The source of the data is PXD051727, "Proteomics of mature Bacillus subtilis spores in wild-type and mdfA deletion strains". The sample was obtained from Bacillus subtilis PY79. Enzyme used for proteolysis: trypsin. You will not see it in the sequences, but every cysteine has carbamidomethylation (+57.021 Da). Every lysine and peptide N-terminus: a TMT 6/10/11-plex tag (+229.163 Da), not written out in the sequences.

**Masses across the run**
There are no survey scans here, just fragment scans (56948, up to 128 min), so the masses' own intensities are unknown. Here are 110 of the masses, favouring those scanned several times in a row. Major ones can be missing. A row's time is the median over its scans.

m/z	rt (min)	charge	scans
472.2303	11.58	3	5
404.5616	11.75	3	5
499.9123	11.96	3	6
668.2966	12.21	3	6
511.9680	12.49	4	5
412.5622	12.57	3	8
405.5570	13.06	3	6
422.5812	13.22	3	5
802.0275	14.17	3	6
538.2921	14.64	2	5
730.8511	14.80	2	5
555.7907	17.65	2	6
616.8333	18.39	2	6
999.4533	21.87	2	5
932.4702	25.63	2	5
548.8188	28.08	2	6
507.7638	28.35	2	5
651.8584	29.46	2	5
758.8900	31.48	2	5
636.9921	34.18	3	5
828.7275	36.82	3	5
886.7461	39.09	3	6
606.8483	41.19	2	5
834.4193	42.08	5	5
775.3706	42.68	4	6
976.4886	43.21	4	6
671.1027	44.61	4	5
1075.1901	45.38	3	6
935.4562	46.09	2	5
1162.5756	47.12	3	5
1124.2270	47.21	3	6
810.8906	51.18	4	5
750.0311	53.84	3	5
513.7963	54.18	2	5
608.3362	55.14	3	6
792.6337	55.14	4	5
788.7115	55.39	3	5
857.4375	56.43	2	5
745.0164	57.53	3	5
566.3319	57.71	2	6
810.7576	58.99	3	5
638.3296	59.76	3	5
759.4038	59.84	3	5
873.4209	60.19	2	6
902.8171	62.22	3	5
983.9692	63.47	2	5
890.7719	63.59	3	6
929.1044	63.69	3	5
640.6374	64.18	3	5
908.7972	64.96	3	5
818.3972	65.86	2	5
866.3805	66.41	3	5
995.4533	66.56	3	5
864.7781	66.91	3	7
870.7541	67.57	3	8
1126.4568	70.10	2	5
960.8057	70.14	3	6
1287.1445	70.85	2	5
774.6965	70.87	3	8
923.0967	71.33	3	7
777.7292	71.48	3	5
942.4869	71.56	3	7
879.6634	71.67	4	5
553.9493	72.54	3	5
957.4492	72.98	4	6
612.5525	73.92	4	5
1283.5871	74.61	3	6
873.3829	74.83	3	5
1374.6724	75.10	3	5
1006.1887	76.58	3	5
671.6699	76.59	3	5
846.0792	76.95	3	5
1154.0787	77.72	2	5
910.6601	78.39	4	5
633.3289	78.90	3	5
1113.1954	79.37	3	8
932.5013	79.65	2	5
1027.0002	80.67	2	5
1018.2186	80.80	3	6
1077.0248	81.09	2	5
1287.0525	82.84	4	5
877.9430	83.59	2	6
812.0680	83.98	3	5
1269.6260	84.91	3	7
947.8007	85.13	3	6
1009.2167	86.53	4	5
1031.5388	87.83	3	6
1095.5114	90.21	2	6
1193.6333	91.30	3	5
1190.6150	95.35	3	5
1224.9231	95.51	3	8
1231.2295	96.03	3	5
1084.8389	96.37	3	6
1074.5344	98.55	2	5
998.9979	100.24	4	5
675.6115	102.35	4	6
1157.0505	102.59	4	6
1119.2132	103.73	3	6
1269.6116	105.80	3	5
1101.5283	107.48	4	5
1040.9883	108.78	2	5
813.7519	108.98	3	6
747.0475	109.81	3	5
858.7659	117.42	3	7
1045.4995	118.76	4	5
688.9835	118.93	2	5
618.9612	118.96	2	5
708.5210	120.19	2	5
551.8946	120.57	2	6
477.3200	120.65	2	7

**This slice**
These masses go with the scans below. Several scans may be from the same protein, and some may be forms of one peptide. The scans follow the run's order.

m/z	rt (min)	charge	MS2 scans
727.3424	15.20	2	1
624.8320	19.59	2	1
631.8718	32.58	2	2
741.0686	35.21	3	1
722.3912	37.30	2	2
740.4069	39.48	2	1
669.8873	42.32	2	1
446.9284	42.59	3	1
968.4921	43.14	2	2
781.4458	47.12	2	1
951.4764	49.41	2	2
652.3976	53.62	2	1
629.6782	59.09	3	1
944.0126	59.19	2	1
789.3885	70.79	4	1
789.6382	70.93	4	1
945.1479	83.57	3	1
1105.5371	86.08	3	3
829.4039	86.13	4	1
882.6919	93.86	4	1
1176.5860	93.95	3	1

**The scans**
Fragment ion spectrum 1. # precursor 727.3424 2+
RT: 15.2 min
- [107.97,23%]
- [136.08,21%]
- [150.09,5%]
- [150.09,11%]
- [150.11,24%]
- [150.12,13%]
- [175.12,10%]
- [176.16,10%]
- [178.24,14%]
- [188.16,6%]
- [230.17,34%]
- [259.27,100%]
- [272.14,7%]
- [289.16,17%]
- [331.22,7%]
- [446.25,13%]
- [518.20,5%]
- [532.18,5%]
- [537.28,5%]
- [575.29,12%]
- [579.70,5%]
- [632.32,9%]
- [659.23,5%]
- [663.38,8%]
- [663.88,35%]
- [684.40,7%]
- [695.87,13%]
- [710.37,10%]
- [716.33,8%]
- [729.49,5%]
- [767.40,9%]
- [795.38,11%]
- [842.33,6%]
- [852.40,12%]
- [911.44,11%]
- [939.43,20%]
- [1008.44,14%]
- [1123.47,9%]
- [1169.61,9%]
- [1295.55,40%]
Sequences that fit:
#1 TDEYGGSPENR | 99%
From: NADPH dehydrogenase (namA, P54550)
Annotated peaks:
- [107.97,23%] ?
- [136.08,21%] imm Y
- [150.09,5%] ?
- [150.09,11%] ?
- [150.11,24%] ?
- [150.12,13%] ?
- [175.12,10%] y1+
- [176.16,10%] ?
- [178.24,14%] ?
- [188.16,6%] ?
- [230.17,34%] tag ion
- [259.27,100%] ?
- [272.14,7%] y2-NH3+
- [289.16,17%] y2+
- [331.22,7%] b1+
- [446.25,13%] b2+
- [518.20,5%] ?
- [532.18,5%] ?
- [537.28,5%] ?
- [575.29,12%] b3+
- [579.70,5%] ?
- [632.32,9%] ?
- [659.23,5%] ?
- [663.38,8%] ?
- [663.88,35%] ?
- [684.40,7%] ?
- [695.87,13%] ?
- [710.37,10%] ?
- [716.33,8%] y7+
- [729.49,5%] ?
- [767.40,9%] ?
- [795.38,11%] b5+
- [842.33,6%] ?
- [852.40,12%] b6+
- [911.44,11%] a7+
- [939.43,20%] b7+
- [1008.44,14%] y9+
- [1123.47,9%] y10+
- [1169.61,9%] ?
- [1295.55,40%] ?

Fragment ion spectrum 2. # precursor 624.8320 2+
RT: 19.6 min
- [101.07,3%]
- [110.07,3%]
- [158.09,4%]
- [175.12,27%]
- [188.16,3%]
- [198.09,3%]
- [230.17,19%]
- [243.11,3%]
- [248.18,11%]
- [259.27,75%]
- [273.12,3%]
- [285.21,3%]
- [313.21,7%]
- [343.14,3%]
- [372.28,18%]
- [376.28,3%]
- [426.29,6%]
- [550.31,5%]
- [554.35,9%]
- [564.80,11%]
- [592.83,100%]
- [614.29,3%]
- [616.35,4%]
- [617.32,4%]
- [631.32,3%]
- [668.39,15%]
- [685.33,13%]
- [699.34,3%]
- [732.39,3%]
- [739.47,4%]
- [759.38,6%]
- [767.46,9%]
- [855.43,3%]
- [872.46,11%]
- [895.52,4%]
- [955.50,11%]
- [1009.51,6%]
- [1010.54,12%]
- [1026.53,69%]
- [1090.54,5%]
Sequences that fit:
#1 M[Oxidation]IQNVQDR | 90%
From: Penicillin-binding protein 3 (pbpC, P42971)
Annotated peaks:
- [101.07,3%] imm Q
- [110.07,3%] ?
- [158.09,4%] y1-NH3+
- [175.12,27%] y1+
- [188.16,3%] ?
- [198.09,3%] ?
- [230.17,19%] tag ion
- [243.11,3%] ?
- [248.18,11%] ?
- [259.27,75%] ?
- [273.12,3%] y2-NH3+
- [285.21,3%] ?
- [313.21,7%] ?
- [343.14,3%] ?
- [372.28,18%] ?
- [376.28,3%] ?
- [426.29,6%] b2-CH4SO+
- [550.31,5%] ?
- [554.35,9%] b3-CH4SO+
- [564.80,11%] ?
- [592.83,100%] prec-CH4SO++
- [614.29,3%] y5-NH3+
- [616.35,4%] ?
- [617.32,4%] ?
- [631.32,3%] y5+
- [668.39,15%] b4-CH4SO+
- [685.33,13%] ?
- [699.34,3%] ?
- [732.39,3%] b4+
- [739.47,4%] ?
- [759.38,6%] y6+
- [767.46,9%] b5-CH4SO+
- [855.43,3%] y7-NH3+
- [872.46,11%] y7+
- [895.52,4%] b6-CH4SO+
- [955.50,11%] ?
- [1009.51,6%] ?
- [1010.54,12%] b7-CH4SO+
- [1026.53,69%] ?
- [1090.54,5%] ?

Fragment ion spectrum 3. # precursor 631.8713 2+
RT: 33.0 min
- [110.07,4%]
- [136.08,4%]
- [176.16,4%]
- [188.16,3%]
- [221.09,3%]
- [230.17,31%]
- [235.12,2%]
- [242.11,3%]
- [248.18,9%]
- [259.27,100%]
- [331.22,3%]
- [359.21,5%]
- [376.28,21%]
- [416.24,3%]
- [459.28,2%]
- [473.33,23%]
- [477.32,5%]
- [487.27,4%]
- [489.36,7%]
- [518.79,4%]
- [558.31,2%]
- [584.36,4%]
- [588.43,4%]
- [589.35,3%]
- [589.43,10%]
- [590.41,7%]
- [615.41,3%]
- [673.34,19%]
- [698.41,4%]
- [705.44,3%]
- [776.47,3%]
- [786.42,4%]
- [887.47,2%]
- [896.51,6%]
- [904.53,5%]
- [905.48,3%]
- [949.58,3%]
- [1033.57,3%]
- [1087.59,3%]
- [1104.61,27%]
Sequences that fit:
#1 EGAADITK | 99%
From: Penicillin-binding protein 3 (pbpC, P42971)
Annotated peaks:
- [110.07,4%] ?
- [136.08,4%] ?
- [176.16,4%] ?
- [188.16,3%] ?
- [221.09,3%] ?
- [230.17,31%] tag ion
- [235.12,2%] ?
- [242.11,3%] ?
- [248.18,9%] ?
- [259.27,100%] ?
- [331.22,3%] a1+
- [359.21,5%] b1+
- [376.28,21%] y1+
- [416.24,3%] b2+
- [459.28,2%] a3+
- [473.33,23%] ?
- [477.32,5%] y2+
- [487.27,4%] b3+
- [489.36,7%] ?
- [518.79,4%] ?
- [558.31,2%] b4+
- [584.36,4%] ?
- [588.43,4%] ?
- [589.35,3%] ?
- [589.43,10%] ?
- [590.41,7%] y3+
- [615.41,3%] ?
- [673.34,19%] b5+
- [698.41,4%] ?
- [705.44,3%] y4+
- [776.47,3%] y5+
- [786.42,4%] b6+
- [887.47,2%] b7+
- [896.51,6%] ?
- [904.53,5%] y7+
- [905.48,3%] ?
- [949.58,3%] ?
- [1033.57,3%] ?
- [1087.59,3%] ?
- [1104.61,27%] ?

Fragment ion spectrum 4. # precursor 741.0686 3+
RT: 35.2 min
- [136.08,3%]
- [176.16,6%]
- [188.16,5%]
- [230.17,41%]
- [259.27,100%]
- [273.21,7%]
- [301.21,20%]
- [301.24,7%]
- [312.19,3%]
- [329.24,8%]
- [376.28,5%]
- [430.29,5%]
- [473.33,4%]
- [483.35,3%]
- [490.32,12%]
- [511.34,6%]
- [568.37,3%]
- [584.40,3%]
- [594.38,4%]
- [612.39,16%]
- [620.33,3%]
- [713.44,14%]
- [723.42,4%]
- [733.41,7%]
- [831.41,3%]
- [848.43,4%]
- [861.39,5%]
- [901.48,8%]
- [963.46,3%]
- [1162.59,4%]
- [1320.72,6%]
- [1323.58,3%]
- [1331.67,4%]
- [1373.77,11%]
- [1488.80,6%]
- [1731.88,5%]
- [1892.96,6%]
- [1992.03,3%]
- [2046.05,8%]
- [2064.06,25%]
Sequences that fit:
#1 VTAGEVDKDDQDNK | 99%
From: Penicillin-binding protein 3 (pbpC, P42971)
Annotated peaks:
- [136.08,3%] ?
- [176.16,6%] ?
- [188.16,5%] ?
- [230.17,41%] tag ion
- [259.27,100%] ?
- [273.21,7%] ?
- [301.21,20%] ?
- [301.24,7%] a1+
- [312.19,3%] ?
- [329.24,8%] b1+
- [376.28,5%] y1+
- [430.29,5%] b2+
- [473.33,4%] a3+
- [483.35,3%] ?
- [490.32,12%] y2+
- [511.34,6%] ?
- [568.37,3%] ?
- [584.40,3%] ?
- [594.38,4%] ?
- [612.39,16%] ?
- [620.33,3%] ?
- [713.44,14%] ?
- [723.42,4%] ?
- [733.41,7%] y4+
- [831.41,3%] y5-NH3+
- [848.43,4%] y5+
- [861.39,5%] ?
- [901.48,8%] b7+
- [963.46,3%] y6+
- [1162.59,4%] ?
- [1320.72,6%] y7+
- [1323.58,3%] ?
- [1331.67,4%] ?
- [1373.77,11%] b9+
- [1488.80,6%] b10+
- [1731.88,5%] b12+
- [1892.96,6%] y13+
- [1992.03,3%] ?
- [2046.05,8%] ?
- [2064.06,25%] ?

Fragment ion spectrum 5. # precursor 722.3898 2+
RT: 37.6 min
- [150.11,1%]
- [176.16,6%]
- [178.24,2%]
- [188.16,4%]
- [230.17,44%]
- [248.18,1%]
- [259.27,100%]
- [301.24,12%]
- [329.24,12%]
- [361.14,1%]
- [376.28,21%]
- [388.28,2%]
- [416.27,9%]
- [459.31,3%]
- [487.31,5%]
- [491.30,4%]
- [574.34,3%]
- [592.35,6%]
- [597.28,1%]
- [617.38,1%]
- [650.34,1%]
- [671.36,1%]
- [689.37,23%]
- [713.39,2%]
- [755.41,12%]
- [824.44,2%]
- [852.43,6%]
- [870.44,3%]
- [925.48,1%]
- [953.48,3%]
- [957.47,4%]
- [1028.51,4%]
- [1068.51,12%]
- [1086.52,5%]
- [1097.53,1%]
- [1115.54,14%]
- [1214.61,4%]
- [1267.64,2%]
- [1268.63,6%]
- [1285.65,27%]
Sequences that fit:
#1 VSASDYTDK | 99%
From: NADPH dehydrogenase (namA, P54550)
Annotated peaks:
- [150.11,1%] ?
- [176.16,6%] ?
- [178.24,2%] ?
- [188.16,4%] ?
- [230.17,44%] tag ion
- [248.18,1%] ?
- [259.27,100%] ?
- [301.24,12%] a1+
- [329.24,12%] b1+
- [361.14,1%] internal SASD
- [376.28,21%] y1+
- [388.28,2%] a2+
- [416.27,9%] b2+
- [459.31,3%] a3+
- [487.31,5%] b3+
- [491.30,4%] y2+
- [574.34,3%] b4+
- [592.35,6%] y3+
- [597.28,1%] ?
- [617.38,1%] ?
- [650.34,1%] ?
- [671.36,1%] b5-H2O+
- [689.37,23%] b5+
- [713.39,2%] prec-H2O++
- [755.41,12%] y4+
- [824.44,2%] a6+
- [852.43,6%] b6+
- [870.44,3%] y5+
- [925.48,1%] a7+
- [953.48,3%] b7+
- [957.47,4%] y6+
- [1028.51,4%] y7+
- [1068.51,12%] b8+
- [1086.52,5%] ?
- [1097.53,1%] y8-H2O+
- [1115.54,14%] y8+
- [1214.61,4%] ?
- [1267.64,2%] ?
- [1268.63,6%] ?
- [1285.65,27%] ?

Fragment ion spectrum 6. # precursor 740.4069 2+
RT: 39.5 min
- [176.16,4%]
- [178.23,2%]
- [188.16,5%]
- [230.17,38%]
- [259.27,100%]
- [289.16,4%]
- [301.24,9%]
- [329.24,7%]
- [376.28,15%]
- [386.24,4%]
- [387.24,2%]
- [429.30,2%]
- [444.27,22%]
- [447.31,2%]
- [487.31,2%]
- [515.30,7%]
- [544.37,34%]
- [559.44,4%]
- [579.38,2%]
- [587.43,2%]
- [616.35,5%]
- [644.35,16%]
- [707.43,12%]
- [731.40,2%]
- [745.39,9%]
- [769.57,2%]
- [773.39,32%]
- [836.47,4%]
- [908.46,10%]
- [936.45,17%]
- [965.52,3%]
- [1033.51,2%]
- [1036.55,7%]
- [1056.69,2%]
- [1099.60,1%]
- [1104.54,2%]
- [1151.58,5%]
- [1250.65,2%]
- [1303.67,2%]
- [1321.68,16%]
Sequences that fit:
#1 VDAEEYPAK | 99%
From: 3-oxoacyl-[acyl-carrier-protein] synthase 2 (fabF, O34340)
Annotated peaks:
- [176.16,4%] ?
- [178.23,2%] ?
- [188.16,5%] ?
- [230.17,38%] tag ion
- [259.27,100%] ?
- [289.16,4%] ?
- [301.24,9%] a1+
- [329.24,7%] b1+
- [376.28,15%] y1+
- [386.24,4%] ?
- [387.24,2%] ?
- [429.30,2%] y2-H2O+
- [444.27,22%] b2+
- [447.31,2%] y2+
- [487.31,2%] a3+
- [515.30,7%] b3+
- [544.37,34%] y3+
- [559.44,4%] ?
- [579.38,2%] ?
- [587.43,2%] ?
- [616.35,5%] a4+
- [644.35,16%] b4+
- [707.43,12%] y4+
- [731.40,2%] prec-H2O++
- [745.39,9%] a5+
- [769.57,2%] ?
- [773.39,32%] b5+
- [836.47,4%] y5+
- [908.46,10%] a6+
- [936.45,17%] b6+
- [965.52,3%] y6+
- [1033.51,2%] b7+
- [1036.55,7%] y7+
- [1056.69,2%] ?
- [1099.60,1%] ?
- [1104.54,2%] b8+
- [1151.58,5%] y8+
- [1250.65,2%] ?
- [1303.67,2%] ?
- [1321.68,16%] ?

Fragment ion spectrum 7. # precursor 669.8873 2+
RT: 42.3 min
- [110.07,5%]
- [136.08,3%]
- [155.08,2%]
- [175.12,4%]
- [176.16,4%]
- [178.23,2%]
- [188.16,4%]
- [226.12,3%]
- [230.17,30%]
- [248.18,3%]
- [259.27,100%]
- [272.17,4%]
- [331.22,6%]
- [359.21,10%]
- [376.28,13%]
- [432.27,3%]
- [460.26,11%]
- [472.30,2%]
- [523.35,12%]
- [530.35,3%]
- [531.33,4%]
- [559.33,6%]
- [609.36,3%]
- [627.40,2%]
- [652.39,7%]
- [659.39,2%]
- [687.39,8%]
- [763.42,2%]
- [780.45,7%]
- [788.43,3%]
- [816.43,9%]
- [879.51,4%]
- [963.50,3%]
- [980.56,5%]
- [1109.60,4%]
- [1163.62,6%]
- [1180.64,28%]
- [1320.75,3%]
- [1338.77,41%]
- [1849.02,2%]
Sequences that fit:
#1 ETVQEFK | 99%
From: NADPH dehydrogenase (namA, P54550)
Annotated peaks:
- [110.07,5%] ?
- [136.08,3%] ?
- [155.08,2%] ?
- [175.12,4%] ?
- [176.16,4%] ?
- [178.23,2%] ?
- [188.16,4%] ?
- [226.12,3%] ?
- [230.17,30%] tag ion
- [248.18,3%] ?
- [259.27,100%] ?
- [272.17,4%] ?
- [331.22,6%] a1+
- [359.21,10%] b1+
- [376.28,13%] y1+
- [432.27,3%] a2+
- [460.26,11%] b2+
- [472.30,2%] ?
- [523.35,12%] y2+
- [530.35,3%] ?
- [531.33,4%] a3+
- [559.33,6%] b3+
- [609.36,3%] ?
- [627.40,2%] ?
- [652.39,7%] y3+
- [659.39,2%] a4+
- [687.39,8%] b4+
- [763.42,2%] y4-NH3+
- [780.45,7%] y4+
- [788.43,3%] a5+
- [816.43,9%] b5+
- [879.51,4%] y5+
- [963.50,3%] b6+
- [980.56,5%] y6+
- [1109.60,4%] ?
- [1163.62,6%] ?
- [1180.64,28%] ?
- [1320.75,3%] ?
- [1338.77,41%] prec+
- [1849.02,2%] ?

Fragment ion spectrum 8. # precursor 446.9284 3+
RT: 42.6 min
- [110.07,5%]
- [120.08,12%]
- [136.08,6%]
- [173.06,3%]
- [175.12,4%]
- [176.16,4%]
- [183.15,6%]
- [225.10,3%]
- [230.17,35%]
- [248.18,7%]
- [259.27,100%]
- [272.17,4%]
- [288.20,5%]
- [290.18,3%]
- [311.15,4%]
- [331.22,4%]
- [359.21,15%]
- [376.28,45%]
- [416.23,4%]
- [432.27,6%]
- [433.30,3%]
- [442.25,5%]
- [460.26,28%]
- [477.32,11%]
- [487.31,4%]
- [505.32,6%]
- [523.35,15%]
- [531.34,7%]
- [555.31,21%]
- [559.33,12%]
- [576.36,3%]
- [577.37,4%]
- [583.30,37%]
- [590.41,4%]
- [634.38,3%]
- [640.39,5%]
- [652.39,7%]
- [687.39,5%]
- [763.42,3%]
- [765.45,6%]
The same neutral mass as scan 7, in a different charge state and at about the same time. The peaks in common include scan 7's b1+, b2+, b3+, b4+, y1+, y2+ and y3+.
Sequences that fit:
#1 ETVQEFK | 99%
From: NADPH dehydrogenase (namA, P54550)
Annotated peaks:
- [110.07,5%] ?
- [120.08,12%] imm F
- [136.08,6%] ?
- [173.06,3%] ?
- [175.12,4%] ?
- [176.16,4%] ?
- [183.15,6%] ?
- [225.10,3%] ?
- [230.17,35%] tag ion
- [248.18,7%] ?
- [259.27,100%] ?
- [272.17,4%] ?
- [288.20,5%] ?
- [290.18,3%] ?
- [311.15,4%] ?
- [331.22,4%] a1+
- [359.21,15%] b1+
- [376.28,45%] y1+
- [416.23,4%] ?
- [432.27,6%] a2+
- [433.30,3%] ?
- [442.25,5%] b2-H2O+
- [460.26,28%] b2+
- [477.32,11%] ?
- [487.31,4%] ?
- [505.32,6%] ?
- [523.35,15%] y2+
- [531.34,7%] a3+
- [555.31,21%] ?
- [559.33,12%] b3+
- [576.36,3%] ?
- [577.37,4%] ?
- [583.30,37%] ?
- [590.41,4%] ?
- [634.38,3%] y3-H2O+
- [640.39,5%] ?
- [652.39,7%] y3+
- [687.39,5%] b4+
- [763.42,3%] y4-NH3+
- [765.45,6%] ?

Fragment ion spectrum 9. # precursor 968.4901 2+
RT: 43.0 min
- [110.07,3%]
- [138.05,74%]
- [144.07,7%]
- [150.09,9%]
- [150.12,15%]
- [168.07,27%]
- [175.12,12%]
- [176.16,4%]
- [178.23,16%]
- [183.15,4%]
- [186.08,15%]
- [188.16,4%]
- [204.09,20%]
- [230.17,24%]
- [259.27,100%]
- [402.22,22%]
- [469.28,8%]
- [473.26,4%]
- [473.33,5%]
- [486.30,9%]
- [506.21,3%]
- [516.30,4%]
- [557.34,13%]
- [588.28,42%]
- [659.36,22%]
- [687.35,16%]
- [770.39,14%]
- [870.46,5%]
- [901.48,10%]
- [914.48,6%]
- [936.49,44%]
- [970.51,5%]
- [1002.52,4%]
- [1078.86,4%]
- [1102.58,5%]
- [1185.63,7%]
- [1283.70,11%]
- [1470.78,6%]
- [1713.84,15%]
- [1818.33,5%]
Sequences that fit:
#1 GDADVM[Oxidation]VTGGTEAPLTR picked at isotope +1 | 99%
From: 3-oxoacyl-[acyl-carrier-protein] synthase 2 (fabF, O34340)
Annotated peaks:
- [110.07,3%] ?
- [138.05,74%] ?
- [144.07,7%] ?
- [150.09,9%] ?
- [150.12,15%] ?
- [168.07,27%] ?
- [175.12,12%] y1+
- [176.16,4%] ?
- [178.23,16%] ?
- [183.15,4%] ?
- [186.08,15%] ?
- [188.16,4%] ?
- [204.09,20%] ?
- [230.17,24%] tag ion
- [259.27,100%] ?
- [402.22,22%] b2+
- [469.28,8%] y4-NH3+
- [473.26,4%] b3+
- [473.33,5%] ?
- [486.30,9%] y4+
- [506.21,3%] ?
- [516.30,4%] ?
- [557.34,13%] y5+
- [588.28,42%] b4+
- [659.36,22%] a5+
- [687.35,16%] b5+
- [770.39,14%] b6-CH4SO+
- [870.46,5%] ?
- [901.48,10%] y9+
- [914.48,6%] ?
- [936.49,44%] ?
- [970.51,5%] b8-CH4SO+
- [1002.52,4%] y10+
- [1078.86,4%] ?
- [1102.58,5%] ?
- [1185.63,7%] ?
- [1283.70,11%] y13-CH4SO+
- [1470.78,6%] ?
- [1713.84,15%] ?
- [1818.33,5%] ?

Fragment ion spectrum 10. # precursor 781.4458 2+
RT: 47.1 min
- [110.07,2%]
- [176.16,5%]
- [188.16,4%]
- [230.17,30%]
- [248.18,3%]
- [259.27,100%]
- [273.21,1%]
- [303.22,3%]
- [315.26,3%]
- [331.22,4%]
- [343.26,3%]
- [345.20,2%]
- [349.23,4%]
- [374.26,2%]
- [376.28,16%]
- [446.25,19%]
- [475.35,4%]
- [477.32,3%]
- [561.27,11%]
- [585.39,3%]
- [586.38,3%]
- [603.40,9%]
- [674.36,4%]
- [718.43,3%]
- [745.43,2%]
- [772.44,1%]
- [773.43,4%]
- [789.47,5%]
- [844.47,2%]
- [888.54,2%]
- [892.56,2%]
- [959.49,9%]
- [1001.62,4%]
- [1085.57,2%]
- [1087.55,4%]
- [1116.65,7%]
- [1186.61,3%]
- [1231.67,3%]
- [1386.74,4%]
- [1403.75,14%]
Sequences that fit:
#1 ILEANEADTK | 75%
#2 LNGCVNDAIK | 5%
Different peptides fit this precursor.
From: Probable nitronate monooxygenase (yrpB, O05413), if the peptide is right
Annotated peaks (best match):
- [110.07,2%] ?
- [176.16,5%] ?
- [188.16,4%] ?
- [230.17,30%] tag ion
- [248.18,3%] ?
- [259.27,100%] ?
- [273.21,1%] ?
- [303.22,3%] ?
- [315.26,3%] a1+
- [331.22,4%] ?
- [343.26,3%] b1+
- [345.20,2%] ?
- [349.23,4%] ?
- [374.26,2%] ?
- [376.28,16%] y1+
- [446.25,19%] ?
- [475.35,4%] ?
- [477.32,3%] y2+
- [561.27,11%] ?
- [585.39,3%] b3+
- [586.38,3%] ?
- [603.40,9%] ?
- [674.36,4%] ?
- [718.43,3%] ?
- [745.43,2%] ?
- [772.44,1%] prec-H2O++
- [773.43,4%] ?
- [789.47,5%] ?
- [844.47,2%] ?
- [888.54,2%] ?
- [892.56,2%] ?
- [959.49,9%] ?
- [1001.62,4%] ?
- [1085.57,2%] b8+
- [1087.55,4%] ?
- [1116.65,7%] ?
- [1186.61,3%] b9+
- [1231.67,3%] ?
- [1386.74,4%] ?
- [1403.75,14%] ?

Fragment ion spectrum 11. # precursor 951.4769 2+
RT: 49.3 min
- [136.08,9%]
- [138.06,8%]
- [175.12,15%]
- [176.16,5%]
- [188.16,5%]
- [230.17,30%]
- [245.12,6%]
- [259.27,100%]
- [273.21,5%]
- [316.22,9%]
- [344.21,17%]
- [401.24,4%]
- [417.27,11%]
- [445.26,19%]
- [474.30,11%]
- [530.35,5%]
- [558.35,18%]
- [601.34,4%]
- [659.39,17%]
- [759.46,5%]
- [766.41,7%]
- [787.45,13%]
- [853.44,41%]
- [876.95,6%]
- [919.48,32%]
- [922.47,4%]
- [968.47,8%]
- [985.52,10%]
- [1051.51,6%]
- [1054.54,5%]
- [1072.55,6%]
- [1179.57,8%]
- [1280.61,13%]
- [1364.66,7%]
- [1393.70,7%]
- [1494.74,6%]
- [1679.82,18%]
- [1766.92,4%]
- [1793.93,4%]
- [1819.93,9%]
Sequences that fit:
#1 NTLTQM[Oxidation]DSYELVSR | 99%
From: Uncharacterized protein YphB (yphB, P50742)
Annotated peaks:
- [136.08,9%] imm Y
- [138.06,8%] ?
- [175.12,15%] y1+
- [176.16,5%] ?
- [188.16,5%] ?
- [230.17,30%] tag ion
- [245.12,6%] y2-NH3+
- [259.27,100%] ?
- [273.21,5%] ?
- [316.22,9%] a1+
- [344.21,17%] b1+
- [401.24,4%] ?
- [417.27,11%] a2+
- [445.26,19%] b2+
- [474.30,11%] y4+
- [530.35,5%] a3+
- [558.35,18%] b3+
- [601.34,4%] ?
- [659.39,17%] b4+
- [759.46,5%] a5+
- [766.41,7%] y6+
- [787.45,13%] b5+
- [853.44,41%] y7+
- [876.95,6%] ?
- [919.48,32%] prec-CH4SO++
- [922.47,4%] ?
- [968.47,8%] y8+
- [985.52,10%] b7-CH4SO+
- [1051.51,6%] y9-CH4SO+
- [1054.54,5%] ?
- [1072.55,6%] b8-CH4SO+
- [1179.57,8%] y10-CH4SO+
- [1280.61,13%] y11-CH4SO+
- [1364.66,7%] b10-CH4SO+
- [1393.70,7%] y12-CH4SO+
- [1494.74,6%] y13-CH4SO+
- [1679.82,18%] ?
- [1766.92,4%] ?
- [1793.93,4%] ?
- [1819.93,9%] ?

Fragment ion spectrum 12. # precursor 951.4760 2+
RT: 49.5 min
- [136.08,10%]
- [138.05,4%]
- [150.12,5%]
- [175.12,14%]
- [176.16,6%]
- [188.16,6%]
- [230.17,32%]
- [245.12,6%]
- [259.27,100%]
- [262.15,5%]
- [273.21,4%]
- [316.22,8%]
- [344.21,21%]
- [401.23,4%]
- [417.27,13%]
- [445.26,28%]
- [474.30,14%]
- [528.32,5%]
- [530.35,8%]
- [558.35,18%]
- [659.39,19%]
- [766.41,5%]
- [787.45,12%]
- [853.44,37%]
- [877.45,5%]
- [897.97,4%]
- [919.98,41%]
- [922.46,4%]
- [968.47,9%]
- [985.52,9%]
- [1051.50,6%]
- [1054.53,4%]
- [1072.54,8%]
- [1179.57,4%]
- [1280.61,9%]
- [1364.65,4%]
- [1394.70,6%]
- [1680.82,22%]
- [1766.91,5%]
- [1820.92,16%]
The same precursor as scan 11 and at about the same time. Shared peaks include scan 11's b3+, b4+, b5+, y1+, y4+, y6+, y7+ and y8+.
Sequences that fit:
#1 NTLTQM[Oxidation]DSYELVSR | 99%
From: Uncharacterized protein YphB (yphB, P50742)
Annotated peaks:
- [136.08,10%] imm Y
- [138.05,4%] ?
- [150.12,5%] ?
- [175.12,14%] y1+
- [176.16,6%] ?
- [188.16,6%] ?
- [230.17,32%] tag ion
- [245.12,6%] y2-NH3+
- [259.27,100%] ?
- [262.15,5%] y2+
- [273.21,4%] ?
- [316.22,8%] a1+
- [344.21,21%] b1+
- [401.23,4%] ?
- [417.27,13%] a2+
- [445.26,28%] b2+
- [474.30,14%] y4+
- [528.32,5%] ?
- [530.35,8%] a3+
- [558.35,18%] b3+
- [659.39,19%] b4+
- [766.41,5%] y6+
- [787.45,12%] b5+
- [853.44,37%] y7+
- [877.45,5%] ?
- [897.97,4%] ?
- [919.98,41%] ?
- [922.46,4%] ?
- [968.47,9%] y8+
- [985.52,9%] b7-CH4SO+
- [1051.50,6%] y9-CH4SO+
- [1054.53,4%] ?
- [1072.54,8%] b8-CH4SO+
- [1179.57,4%] y10-CH4SO+
- [1280.61,9%] y11-CH4SO+
- [1364.65,4%] b10-CH4SO+
- [1394.70,6%] ?
- [1680.82,22%] ?
- [1766.91,5%] ?
- [1820.92,16%] ?

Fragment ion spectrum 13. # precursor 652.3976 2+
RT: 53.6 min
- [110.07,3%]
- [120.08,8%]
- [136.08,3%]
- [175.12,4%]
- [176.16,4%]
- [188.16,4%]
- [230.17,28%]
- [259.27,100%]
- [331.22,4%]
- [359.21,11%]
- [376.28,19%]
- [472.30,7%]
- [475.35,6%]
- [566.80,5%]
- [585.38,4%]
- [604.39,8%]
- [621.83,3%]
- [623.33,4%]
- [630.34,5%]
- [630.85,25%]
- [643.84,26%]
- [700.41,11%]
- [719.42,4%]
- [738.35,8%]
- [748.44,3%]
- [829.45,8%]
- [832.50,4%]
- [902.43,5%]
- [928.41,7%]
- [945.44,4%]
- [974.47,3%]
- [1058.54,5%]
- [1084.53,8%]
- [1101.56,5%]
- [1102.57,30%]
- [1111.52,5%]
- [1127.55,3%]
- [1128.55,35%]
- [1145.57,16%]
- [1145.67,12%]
Sequences that fit:
#1 EIIDEVK | 95%
From: NADPH dehydrogenase (namA, P54550)
Annotated peaks:
- [110.07,3%] ?
- [120.08,8%] ?
- [136.08,3%] ?
- [175.12,4%] ?
- [176.16,4%] ?
- [188.16,4%] ?
- [230.17,28%] tag ion
- [259.27,100%] ?
- [331.22,4%] a1+
- [359.21,11%] b1+
- [376.28,19%] y1+
- [472.30,7%] b2+
- [475.35,6%] y2+
- [566.80,5%] ?
- [585.38,4%] b3+
- [604.39,8%] y3+
- [621.83,3%] ?
- [623.33,4%] ?
- [630.34,5%] ?
- [630.85,25%] ?
- [643.84,26%] ?
- [700.41,11%] b4+
- [719.42,4%] y4+
- [738.35,8%] ?
- [748.44,3%] ?
- [829.45,8%] b5+
- [832.50,4%] y5+
- [902.43,5%] ?
- [928.41,7%] ?
- [945.44,4%] ?
- [974.47,3%] ?
- [1058.54,5%] ?
- [1084.53,8%] ?
- [1101.56,5%] ?
- [1102.57,30%] ?
- [1111.52,5%] ?
- [1127.55,3%] ?
- [1128.55,35%] ?
- [1145.57,16%] ?
- [1145.67,12%] ?

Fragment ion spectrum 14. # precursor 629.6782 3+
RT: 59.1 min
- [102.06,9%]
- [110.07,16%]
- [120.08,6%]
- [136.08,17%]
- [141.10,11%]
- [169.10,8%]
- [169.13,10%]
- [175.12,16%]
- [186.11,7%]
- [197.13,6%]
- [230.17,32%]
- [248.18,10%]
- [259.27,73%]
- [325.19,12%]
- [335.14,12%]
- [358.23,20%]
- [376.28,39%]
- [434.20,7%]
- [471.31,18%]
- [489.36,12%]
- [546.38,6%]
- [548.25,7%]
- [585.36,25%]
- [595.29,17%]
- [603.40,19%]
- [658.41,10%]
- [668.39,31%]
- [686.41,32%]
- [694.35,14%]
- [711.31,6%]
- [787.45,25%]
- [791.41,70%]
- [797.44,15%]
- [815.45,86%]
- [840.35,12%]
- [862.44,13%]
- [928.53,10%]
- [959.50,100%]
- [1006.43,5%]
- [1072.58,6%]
Sequences that fit:
#1 QLNTEIPAPVQYER | 99%
From: NADPH dehydrogenase (namA, P54550)
Annotated peaks:
- [102.06,9%] imm E
- [110.07,16%] ?
- [120.08,6%] ?
- [136.08,17%] imm Y
- [141.10,11%] internal PA-CO
- [169.10,8%] internal PA
- [169.13,10%] internal PV-CO
- [175.12,16%] y1+
- [186.11,7%] ?
- [197.13,6%] internal PV
- [230.17,32%] tag ion
- [248.18,10%] ?
- [259.27,73%] ?
- [325.19,12%] internal PVQ
- [335.14,12%] ?
- [358.23,20%] b1+
- [376.28,39%] ?
- [434.20,7%] ?
- [471.31,18%] b2+
- [489.36,12%] ?
- [546.38,6%] ?
- [548.25,7%] ?
- [585.36,25%] b3+
- [595.29,17%] y4+
- [603.40,19%] ?
- [658.41,10%] a4+
- [668.39,31%] b4-H2O+
- [686.41,32%] b4+
- [694.35,14%] y5+
- [711.31,6%] ?
- [787.45,25%] a5+
- [791.41,70%] y6+
- [797.44,15%] b5-H2O+
- [815.45,86%] b5+
- [840.35,12%] ?
- [862.44,13%] y7+
- [928.53,10%] b6+
- [959.50,100%] y8+
- [1006.43,5%] ?
- [1072.58,6%] y9+

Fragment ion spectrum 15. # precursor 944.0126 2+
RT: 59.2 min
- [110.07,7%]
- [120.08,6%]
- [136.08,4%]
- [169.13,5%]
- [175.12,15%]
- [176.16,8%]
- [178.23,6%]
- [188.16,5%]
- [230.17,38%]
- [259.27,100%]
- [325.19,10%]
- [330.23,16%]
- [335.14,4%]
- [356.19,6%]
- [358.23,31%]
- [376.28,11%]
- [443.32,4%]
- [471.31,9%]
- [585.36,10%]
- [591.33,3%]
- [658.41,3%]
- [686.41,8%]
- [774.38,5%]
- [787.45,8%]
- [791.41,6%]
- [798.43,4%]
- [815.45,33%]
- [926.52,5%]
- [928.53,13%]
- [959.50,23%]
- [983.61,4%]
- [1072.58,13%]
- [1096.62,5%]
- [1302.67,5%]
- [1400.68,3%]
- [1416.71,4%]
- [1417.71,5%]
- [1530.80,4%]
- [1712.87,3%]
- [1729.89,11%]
The same neutral mass as scan 14, in a different charge state and at about the same time. Recurring here: that scan's b3+, b4+, b5+, b6+, y1+, y6+, y8+ and y9+.
Sequences that fit:
#1 QLNTEIPAPVQYER | 99%
From: NADPH dehydrogenase (namA, P54550)
Annotated peaks:
- [110.07,7%] ?
- [120.08,6%] ?
- [136.08,4%] imm Y
- [169.13,5%] ?
- [175.12,15%] y1+
- [176.16,8%] ?
- [178.23,6%] ?
- [188.16,5%] ?
- [230.17,38%] tag ion
- [259.27,100%] ?
- [325.19,10%] internal PVQ
- [330.23,16%] a1+
- [335.14,4%] ?
- [356.19,6%] ?
- [358.23,31%] b1+
- [376.28,11%] ?
- [443.32,4%] a2+
- [471.31,9%] b2+
- [585.36,10%] b3+
- [591.33,3%] ?
- [658.41,3%] a4+
- [686.41,8%] b4+
- [774.38,5%] y6-NH3+
- [787.45,8%] a5+
- [791.41,6%] y6+
- [798.43,4%] ?
- [815.45,33%] b5+
- [926.52,5%] ?
- [928.53,13%] b6+
- [959.50,23%] y8+
- [983.61,4%] ?
- [1072.58,13%] y9+
- [1096.62,5%] b8+
- [1302.67,5%] y11+
- [1400.68,3%] ?
- [1416.71,4%] y12+
- [1417.71,5%] y12+ isotope
- [1530.80,4%] ?
- [1712.87,3%] ?
- [1729.89,11%] ?

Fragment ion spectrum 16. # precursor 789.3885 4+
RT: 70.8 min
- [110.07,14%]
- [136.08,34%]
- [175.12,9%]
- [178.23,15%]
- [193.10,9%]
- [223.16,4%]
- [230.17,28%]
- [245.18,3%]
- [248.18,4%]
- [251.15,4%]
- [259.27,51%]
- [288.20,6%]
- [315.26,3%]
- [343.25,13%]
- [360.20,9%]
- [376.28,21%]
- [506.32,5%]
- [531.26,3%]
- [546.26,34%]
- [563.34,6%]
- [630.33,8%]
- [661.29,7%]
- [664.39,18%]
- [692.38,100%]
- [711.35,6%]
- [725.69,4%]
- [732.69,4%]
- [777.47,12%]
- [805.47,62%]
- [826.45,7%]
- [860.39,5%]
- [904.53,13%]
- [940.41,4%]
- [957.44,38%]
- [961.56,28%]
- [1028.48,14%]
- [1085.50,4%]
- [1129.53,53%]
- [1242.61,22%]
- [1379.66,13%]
Sequences that fit:
#1 IYGEIVGYGSTGDAYHITAPAQDGEGGAR | 99%
From: 3-oxoacyl-[acyl-carrier-protein] synthase 2 (fabF, O34340)
Annotated peaks:
- [110.07,14%] imm H
- [136.08,34%] imm Y
- [175.12,9%] y1+
- [178.23,15%] ?
- [193.10,9%] ?
- [223.16,4%] internal HI-CO
- [230.17,28%] tag ion
- [245.18,3%] ?
- [248.18,4%] ?
- [251.15,4%] internal HI
- [259.27,51%] ?
- [288.20,6%] ?
- [315.26,3%] a1+
- [343.25,13%] b1+
- [360.20,9%] y4+
- [376.28,21%] ?
- [506.32,5%] b2+
- [531.26,3%] ?
- [546.26,34%] y6+
- [563.34,6%] b3+
- [630.33,8%] ?
- [661.29,7%] y7+
- [664.39,18%] a4+
- [692.38,100%] b4+
- [711.35,6%] ?
- [725.69,4%] ?
- [732.69,4%] ?
- [777.47,12%] a5+
- [805.47,62%] b5+
- [826.45,7%] ?
- [860.39,5%] y9+
- [904.53,13%] b6+
- [940.41,4%] y10-NH3+
- [957.44,38%] y10+
- [961.56,28%] b7+
- [1028.48,14%] y11+
- [1085.50,4%] ?
- [1129.53,53%] y12+
- [1242.61,22%] y13+
- [1379.66,13%] y14+

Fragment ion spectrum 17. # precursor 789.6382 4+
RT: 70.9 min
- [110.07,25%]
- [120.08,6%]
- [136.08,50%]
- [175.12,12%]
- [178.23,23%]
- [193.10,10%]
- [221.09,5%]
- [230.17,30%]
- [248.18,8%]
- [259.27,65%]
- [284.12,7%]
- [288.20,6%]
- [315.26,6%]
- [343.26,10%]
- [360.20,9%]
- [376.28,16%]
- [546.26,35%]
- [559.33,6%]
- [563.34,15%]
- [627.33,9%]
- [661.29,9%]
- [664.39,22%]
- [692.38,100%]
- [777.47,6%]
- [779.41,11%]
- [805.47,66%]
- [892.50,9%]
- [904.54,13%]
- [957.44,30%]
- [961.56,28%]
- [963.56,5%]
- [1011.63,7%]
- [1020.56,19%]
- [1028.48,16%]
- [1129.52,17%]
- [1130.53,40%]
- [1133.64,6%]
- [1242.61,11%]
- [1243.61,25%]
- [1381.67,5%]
Sequences that fit:
#1 IYGEIVGYGSTGDAYHITAPAQDGEGGAR picked at isotope +1 | 99%
From: 3-oxoacyl-[acyl-carrier-protein] synthase 2 (fabF, O34340)
Annotated peaks:
- [110.07,25%] imm H
- [120.08,6%] ?
- [136.08,50%] imm Y
- [175.12,12%] y1+
- [178.23,23%] ?
- [193.10,10%] internal YG-CO
- [221.09,5%] internal YG
- [230.17,30%] tag ion
- [248.18,8%] ?
- [259.27,65%] ?
- [284.12,7%] ?
- [288.20,6%] ?
- [315.26,6%] a1+
- [343.26,10%] b1+
- [360.20,9%] y4+
- [376.28,16%] ?
- [546.26,35%] y6+
- [559.33,6%] ?
- [563.34,15%] b3+
- [627.33,9%] ?
- [661.29,9%] y7+
- [664.39,22%] a4+
- [692.38,100%] b4+
- [777.47,6%] a5+
- [779.41,11%] ?
- [805.47,66%] b5+
- [892.50,9%] ?
- [904.54,13%] b6+
- [957.44,30%] y10+
- [961.56,28%] b7+
- [963.56,5%] ?
- [1011.63,7%] ?
- [1020.56,19%] ?
- [1028.48,16%] y11+
- [1129.52,17%] y12+
- [1130.53,40%] y12+ isotope
- [1133.64,6%] ?
- [1242.61,11%] y13+
- [1243.61,25%] y13+ isotope
- [1381.67,5%] ?

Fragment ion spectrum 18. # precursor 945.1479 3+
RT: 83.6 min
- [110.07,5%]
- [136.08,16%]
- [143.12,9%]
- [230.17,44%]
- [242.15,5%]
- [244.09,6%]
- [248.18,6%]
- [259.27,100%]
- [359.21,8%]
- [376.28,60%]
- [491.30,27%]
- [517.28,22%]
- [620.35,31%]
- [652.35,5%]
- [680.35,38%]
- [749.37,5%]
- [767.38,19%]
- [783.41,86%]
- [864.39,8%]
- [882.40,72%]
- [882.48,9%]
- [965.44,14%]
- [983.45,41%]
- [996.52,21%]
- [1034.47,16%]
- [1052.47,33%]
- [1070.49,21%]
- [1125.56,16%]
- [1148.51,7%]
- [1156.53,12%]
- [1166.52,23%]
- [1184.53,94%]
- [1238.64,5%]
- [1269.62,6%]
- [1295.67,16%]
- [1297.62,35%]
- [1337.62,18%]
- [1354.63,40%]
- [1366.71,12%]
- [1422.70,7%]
Sequences that fit:
#1 EGTYSDTSNIGIAGLENVYEDK | 99%
From: Penicillin-binding protein 3 (pbpC, P42971)
Annotated peaks:
- [110.07,5%] ?
- [136.08,16%] imm Y
- [143.12,9%] ?
- [230.17,44%] tag ion
- [242.15,5%] internal GIA
- [244.09,6%] internal EN
- [248.18,6%] ?
- [259.27,100%] ?
- [359.21,8%] b1+
- [376.28,60%] y1+
- [491.30,27%] y2+
- [517.28,22%] b3+
- [620.35,31%] y3+
- [652.35,5%] a4+
- [680.35,38%] b4+
- [749.37,5%] b5-H2O+
- [767.38,19%] b5+
- [783.41,86%] y4+
- [864.39,8%] b6-H2O+
- [882.40,72%] b6+
- [882.48,9%] y5+
- [965.44,14%] b7-H2O+
- [983.45,41%] b7+
- [996.52,21%] y6+
- [1034.47,16%] ?
- [1052.47,33%] b8-H2O+
- [1070.49,21%] b8+
- [1125.56,16%] y7+
- [1148.51,7%] ?
- [1156.53,12%] a9+
- [1166.52,23%] b9-H2O+
- [1184.53,94%] b9+
- [1238.64,5%] y8+
- [1269.62,6%] a10+
- [1295.67,16%] y9+
- [1297.62,35%] b10+
- [1337.62,18%] b11-NH3+
- [1354.63,40%] b11+
- [1366.71,12%] y10+
- [1422.70,7%] ?

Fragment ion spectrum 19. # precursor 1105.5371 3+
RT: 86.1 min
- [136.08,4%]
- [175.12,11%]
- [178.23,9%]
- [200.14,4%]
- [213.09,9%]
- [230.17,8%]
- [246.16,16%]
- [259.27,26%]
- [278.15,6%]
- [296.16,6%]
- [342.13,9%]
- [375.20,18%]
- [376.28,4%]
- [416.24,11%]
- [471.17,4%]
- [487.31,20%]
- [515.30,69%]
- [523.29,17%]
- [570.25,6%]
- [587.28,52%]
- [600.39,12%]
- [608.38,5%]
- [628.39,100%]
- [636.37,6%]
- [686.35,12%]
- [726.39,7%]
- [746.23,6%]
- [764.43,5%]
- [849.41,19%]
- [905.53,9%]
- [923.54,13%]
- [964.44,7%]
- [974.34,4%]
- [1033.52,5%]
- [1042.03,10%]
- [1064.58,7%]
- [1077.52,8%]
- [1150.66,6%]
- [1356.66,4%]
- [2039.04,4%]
Sequences that fit:
#1 EGVIPPTINIQTPDEECDLDYVPDEAR | 99%
From: 3-oxoacyl-[acyl-carrier-protein] synthase 2 (fabF, O34340)
Annotated peaks:
- [136.08,4%] imm Y
- [175.12,11%] y1+
- [178.23,9%] ?
- [200.14,4%] ?
- [213.09,9%] internal PD
- [230.17,8%] tag ion
- [246.16,16%] y2+
- [259.27,26%] ?
- [278.15,6%] internal PPT-H2O
- [296.16,6%] internal PPT
- [342.13,9%] internal PDE
- [375.20,18%] y3+
- [376.28,4%] ?
- [416.24,11%] b2+
- [471.17,4%] internal PDEE
- [487.31,20%] a3+
- [515.30,69%] b3+
- [523.29,17%] internal PPTIN
- [570.25,6%] y5-NH3+
- [587.28,52%] y5+
- [600.39,12%] a4+
- [608.38,5%] ?
- [628.39,100%] b4+
- [636.37,6%] internal PPTINI
- [686.35,12%] y6+
- [726.39,7%] ?
- [746.23,6%] internal PDEECD
- [764.43,5%] ?
- [849.41,19%] y7+
- [905.53,9%] b7-H2O+
- [923.54,13%] b7+
- [964.44,7%] y8+
- [974.34,4%] ?
- [1033.52,5%] ?
- [1042.03,10%] ?
- [1064.58,7%] ?
- [1077.52,8%] y9+
- [1150.66,6%] b9+
- [1356.66,4%] ?
- [2039.04,4%] ?

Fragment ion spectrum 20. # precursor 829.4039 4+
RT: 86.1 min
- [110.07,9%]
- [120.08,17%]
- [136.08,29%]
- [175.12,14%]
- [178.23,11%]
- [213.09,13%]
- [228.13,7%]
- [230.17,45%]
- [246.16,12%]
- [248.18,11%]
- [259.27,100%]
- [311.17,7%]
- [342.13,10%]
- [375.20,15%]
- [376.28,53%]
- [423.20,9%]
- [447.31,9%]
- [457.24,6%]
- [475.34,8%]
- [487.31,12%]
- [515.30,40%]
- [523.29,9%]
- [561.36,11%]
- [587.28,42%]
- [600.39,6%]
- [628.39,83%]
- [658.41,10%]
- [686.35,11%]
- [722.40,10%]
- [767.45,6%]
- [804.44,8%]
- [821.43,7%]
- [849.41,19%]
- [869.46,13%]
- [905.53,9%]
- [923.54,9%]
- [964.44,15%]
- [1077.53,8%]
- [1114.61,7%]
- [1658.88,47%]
The same neutral mass as scan 19, at another charge and at about the same time. Shared peaks include scan 19's y1+, y2+, y3+, y5+, y6+, y7+, y8+ and y9+.
Sequences that fit:
#1 EGVIPPTINIQTPDEECDLDYVPDEAR | 90%
From: 3-oxoacyl-[acyl-carrier-protein] synthase 2 (fabF, O34340)
Annotated peaks:
- [110.07,9%] ?
- [120.08,17%] ?
- [136.08,29%] imm Y
- [175.12,14%] y1+
- [178.23,11%] ?
- [213.09,13%] internal PD
- [228.13,7%] internal IN
- [230.17,45%] tag ion
- [246.16,12%] y2+
- [248.18,11%] ?
- [259.27,100%] ?
- [311.17,7%] ?
- [342.13,10%] internal PDE
- [375.20,15%] y3+
- [376.28,53%] ?
- [423.20,9%] ?
- [447.31,9%] ?
- [457.24,6%] internal NIQT
- [475.34,8%] ?
- [487.31,12%] a3+
- [515.30,40%] b3+
- [523.29,9%] internal PPTIN
- [561.36,11%] ?
- [587.28,42%] y5+
- [600.39,6%] a4+
- [628.39,83%] b4+
- [658.41,10%] ?
- [686.35,11%] y6+
- [722.40,10%] ?
- [767.45,6%] ?
- [804.44,8%] ?
- [821.43,7%] ?
- [849.41,19%] y7+
- [869.46,13%] ?
- [905.53,9%] b7-H2O+
- [923.54,9%] b7+
- [964.44,15%] y8+
- [1077.53,8%] y9+
- [1114.61,7%] ?
- [1658.88,47%] ?

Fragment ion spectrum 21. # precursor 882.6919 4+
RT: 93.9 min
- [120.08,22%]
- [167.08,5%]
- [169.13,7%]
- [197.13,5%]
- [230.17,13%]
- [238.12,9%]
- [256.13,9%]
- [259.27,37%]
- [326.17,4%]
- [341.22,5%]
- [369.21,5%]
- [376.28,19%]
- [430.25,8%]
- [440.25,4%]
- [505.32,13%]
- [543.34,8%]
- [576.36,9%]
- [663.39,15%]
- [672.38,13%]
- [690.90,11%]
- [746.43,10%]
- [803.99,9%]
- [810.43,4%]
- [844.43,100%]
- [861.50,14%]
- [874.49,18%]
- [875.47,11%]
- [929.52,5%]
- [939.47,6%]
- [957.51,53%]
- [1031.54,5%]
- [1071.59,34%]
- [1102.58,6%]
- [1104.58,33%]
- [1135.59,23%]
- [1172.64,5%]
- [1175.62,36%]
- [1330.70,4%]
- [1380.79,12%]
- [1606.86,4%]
Sequences that fit:
#1 AELEGDIFAPSAIAFDEQSATPVEM[Oxidation]SAEK | 99%
From: NADPH dehydrogenase (namA, P54550)
Annotated peaks:
- [120.08,22%] imm F
- [167.08,5%] ?
- [169.13,7%] internal PV-CO
- [197.13,5%] internal PV
- [230.17,13%] tag ion
- [238.12,9%] internal APS-H2O
- [256.13,9%] internal APS
- [259.27,37%] ?
- [326.17,4%] internal PVE
- [341.22,5%] ?
- [369.21,5%] internal PSAI
- [376.28,19%] y1+
- [430.25,8%] b2+
- [440.25,4%] internal PSAIA
- [505.32,13%] y2+
- [543.34,8%] b3+
- [576.36,9%] y3+
- [663.39,15%] y4+
- [672.38,13%] b4+
- [690.90,11%] ?
- [746.43,10%] y5-CH4SO+
- [803.99,9%] ?
- [810.43,4%] y5+
- [844.43,100%] b6+
- [861.50,14%] ?
- [874.49,18%] ?
- [875.47,11%] y6-CH4SO+
- [929.52,5%] a7+
- [939.47,6%] y6+
- [957.51,53%] b7+
- [1031.54,5%] ?
- [1071.59,34%] y8-CH4SO+
- [1102.58,6%] ?
- [1104.58,33%] b8+
- [1135.59,23%] y8+
- [1172.64,5%] y9-CH4SO+
- [1175.62,36%] b9+
- [1330.70,4%] y11-CH4SO+
- [1380.79,12%] ?
- [1606.86,4%] ?

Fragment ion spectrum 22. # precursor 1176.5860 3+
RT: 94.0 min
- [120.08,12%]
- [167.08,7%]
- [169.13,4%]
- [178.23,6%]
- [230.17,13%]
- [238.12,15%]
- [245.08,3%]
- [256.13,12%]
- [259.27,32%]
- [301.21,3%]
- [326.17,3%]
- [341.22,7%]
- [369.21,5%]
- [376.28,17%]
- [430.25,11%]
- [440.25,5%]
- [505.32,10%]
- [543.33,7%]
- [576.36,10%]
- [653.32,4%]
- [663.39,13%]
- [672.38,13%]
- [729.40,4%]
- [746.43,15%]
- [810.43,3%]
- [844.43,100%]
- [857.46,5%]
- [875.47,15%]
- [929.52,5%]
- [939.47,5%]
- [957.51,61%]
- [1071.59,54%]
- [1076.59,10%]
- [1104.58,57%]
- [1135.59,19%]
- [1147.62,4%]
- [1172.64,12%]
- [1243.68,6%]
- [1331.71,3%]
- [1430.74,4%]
The same neutral mass as scan 21, in a different charge state and at about the same time. The peaks in common include that scan's b8+, y1+, y2+, y3+, y4+, y5+, y6+ and y8+.
Sequences that fit:
#1 AELEGDIFAPSAIAFDEQSATPVEM[Oxidation]SAEK | 99%
From: NADPH dehydrogenase (namA, P54550)
Annotated peaks:
- [120.08,12%] imm F
- [167.08,7%] ?
- [169.13,4%] ?
- [178.23,6%] ?
- [230.17,13%] tag ion
- [238.12,15%] internal APS-H2O
- [245.08,3%] internal DE
- [256.13,12%] internal APS
- [259.27,32%] ?
- [301.21,3%] b1+
- [326.17,3%] internal PVE
- [341.22,7%] ?
- [369.21,5%] internal PSAI
- [376.28,17%] y1+
- [430.25,11%] b2+
- [440.25,5%] internal PSAIA
- [505.32,10%] y2+
- [543.33,7%] b3+
- [576.36,10%] y3+
- [653.32,4%] ?
- [663.39,13%] y4+
- [672.38,13%] b4+
- [729.40,4%] b5+
- [746.43,15%] y5-CH4SO+
- [810.43,3%] y5+
- [844.43,100%] b6+
- [857.46,5%] ?
- [875.47,15%] y6-CH4SO+
- [929.52,5%] a7+
- [939.47,5%] y6+
- [957.51,61%] b7+
- [1071.59,54%] y8-CH4SO+
- [1076.59,10%] a8+
- [1104.58,57%] b8+
- [1135.59,19%] y8+
- [1147.62,4%] ?
- [1172.64,12%] y9-CH4SO+
- [1243.68,6%] y10-CH4SO+
- [1331.71,3%] ?
- [1430.74,4%] b12+

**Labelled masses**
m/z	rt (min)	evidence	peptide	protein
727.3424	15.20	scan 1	TDEYGGSPENR	namA
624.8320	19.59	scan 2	M[Oxidation]IQNVQDR	pbpC
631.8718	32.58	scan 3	EGAADITK	pbpC
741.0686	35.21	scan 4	VTAGEVDKDDQDNK	pbpC
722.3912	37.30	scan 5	VSASDYTDK	namA
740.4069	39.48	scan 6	VDAEEYPAK	fabF
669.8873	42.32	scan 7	ETVQEFK	namA
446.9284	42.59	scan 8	ETVQEFK	namA
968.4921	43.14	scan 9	GDADVM[Oxidation]VTGGTEAPLTR picked at isotope +1	fabF
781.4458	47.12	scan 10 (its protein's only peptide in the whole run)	ILEANEADTK (uncertain)	yrpB, if the peptide is right (rests on one peptide)
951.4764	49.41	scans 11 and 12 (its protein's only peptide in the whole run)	NTLTQM[Oxidation]DSYELVSR	yphB (rests on one peptide)
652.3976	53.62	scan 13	EIIDEVK	namA
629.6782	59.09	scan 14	QLNTEIPAPVQYER	namA
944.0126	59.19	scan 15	QLNTEIPAPVQYER	namA
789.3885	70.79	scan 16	IYGEIVGYGSTGDAYHITAPAQDGEGGAR	fabF
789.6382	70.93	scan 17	IYGEIVGYGSTGDAYHITAPAQDGEGGAR picked at isotope +1	fabF
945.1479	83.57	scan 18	EGTYSDTSNIGIAGLENVYEDK	pbpC
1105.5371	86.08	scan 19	EGVIPPTINIQTPDEECDLDYVPDEAR	fabF
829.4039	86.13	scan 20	EGVIPPTINIQTPDEECDLDYVPDEAR	fabF
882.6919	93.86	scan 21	AELEGDIFAPSAIAFDEQSATPVEM[Oxidation]SAEK	namA
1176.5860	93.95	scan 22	AELEGDIFAPSAIAFDEQSATPVEM[Oxidation]SAEK	namA

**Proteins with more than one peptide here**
- Scans 1, 5, 7, 8, 13, 14, 15, 21 and 22: 6 peptides of NADPH dehydrogenase (namA, P54550). These scans cover residues 110-138, 141-147, 183-193, 199-205, 216-224 and 323-336 of its 338 residues.
- Scans 2, 3, 4 and 18: 4 peptides of Penicillin-binding protein 3 (pbpC, P42971). These scans cover residues 81-94, 281-302, 575-582 and 644-651 of its 668 residues.
- Scans 6, 9, 16, 17, 19 and 20: 4 peptides of 3-oxoacyl-[acyl-carrier-protein] synthase 2 (fabF, O34340). These scans cover residues 41-49, 181-197, 253-281 and 359-385 of its 413 residues.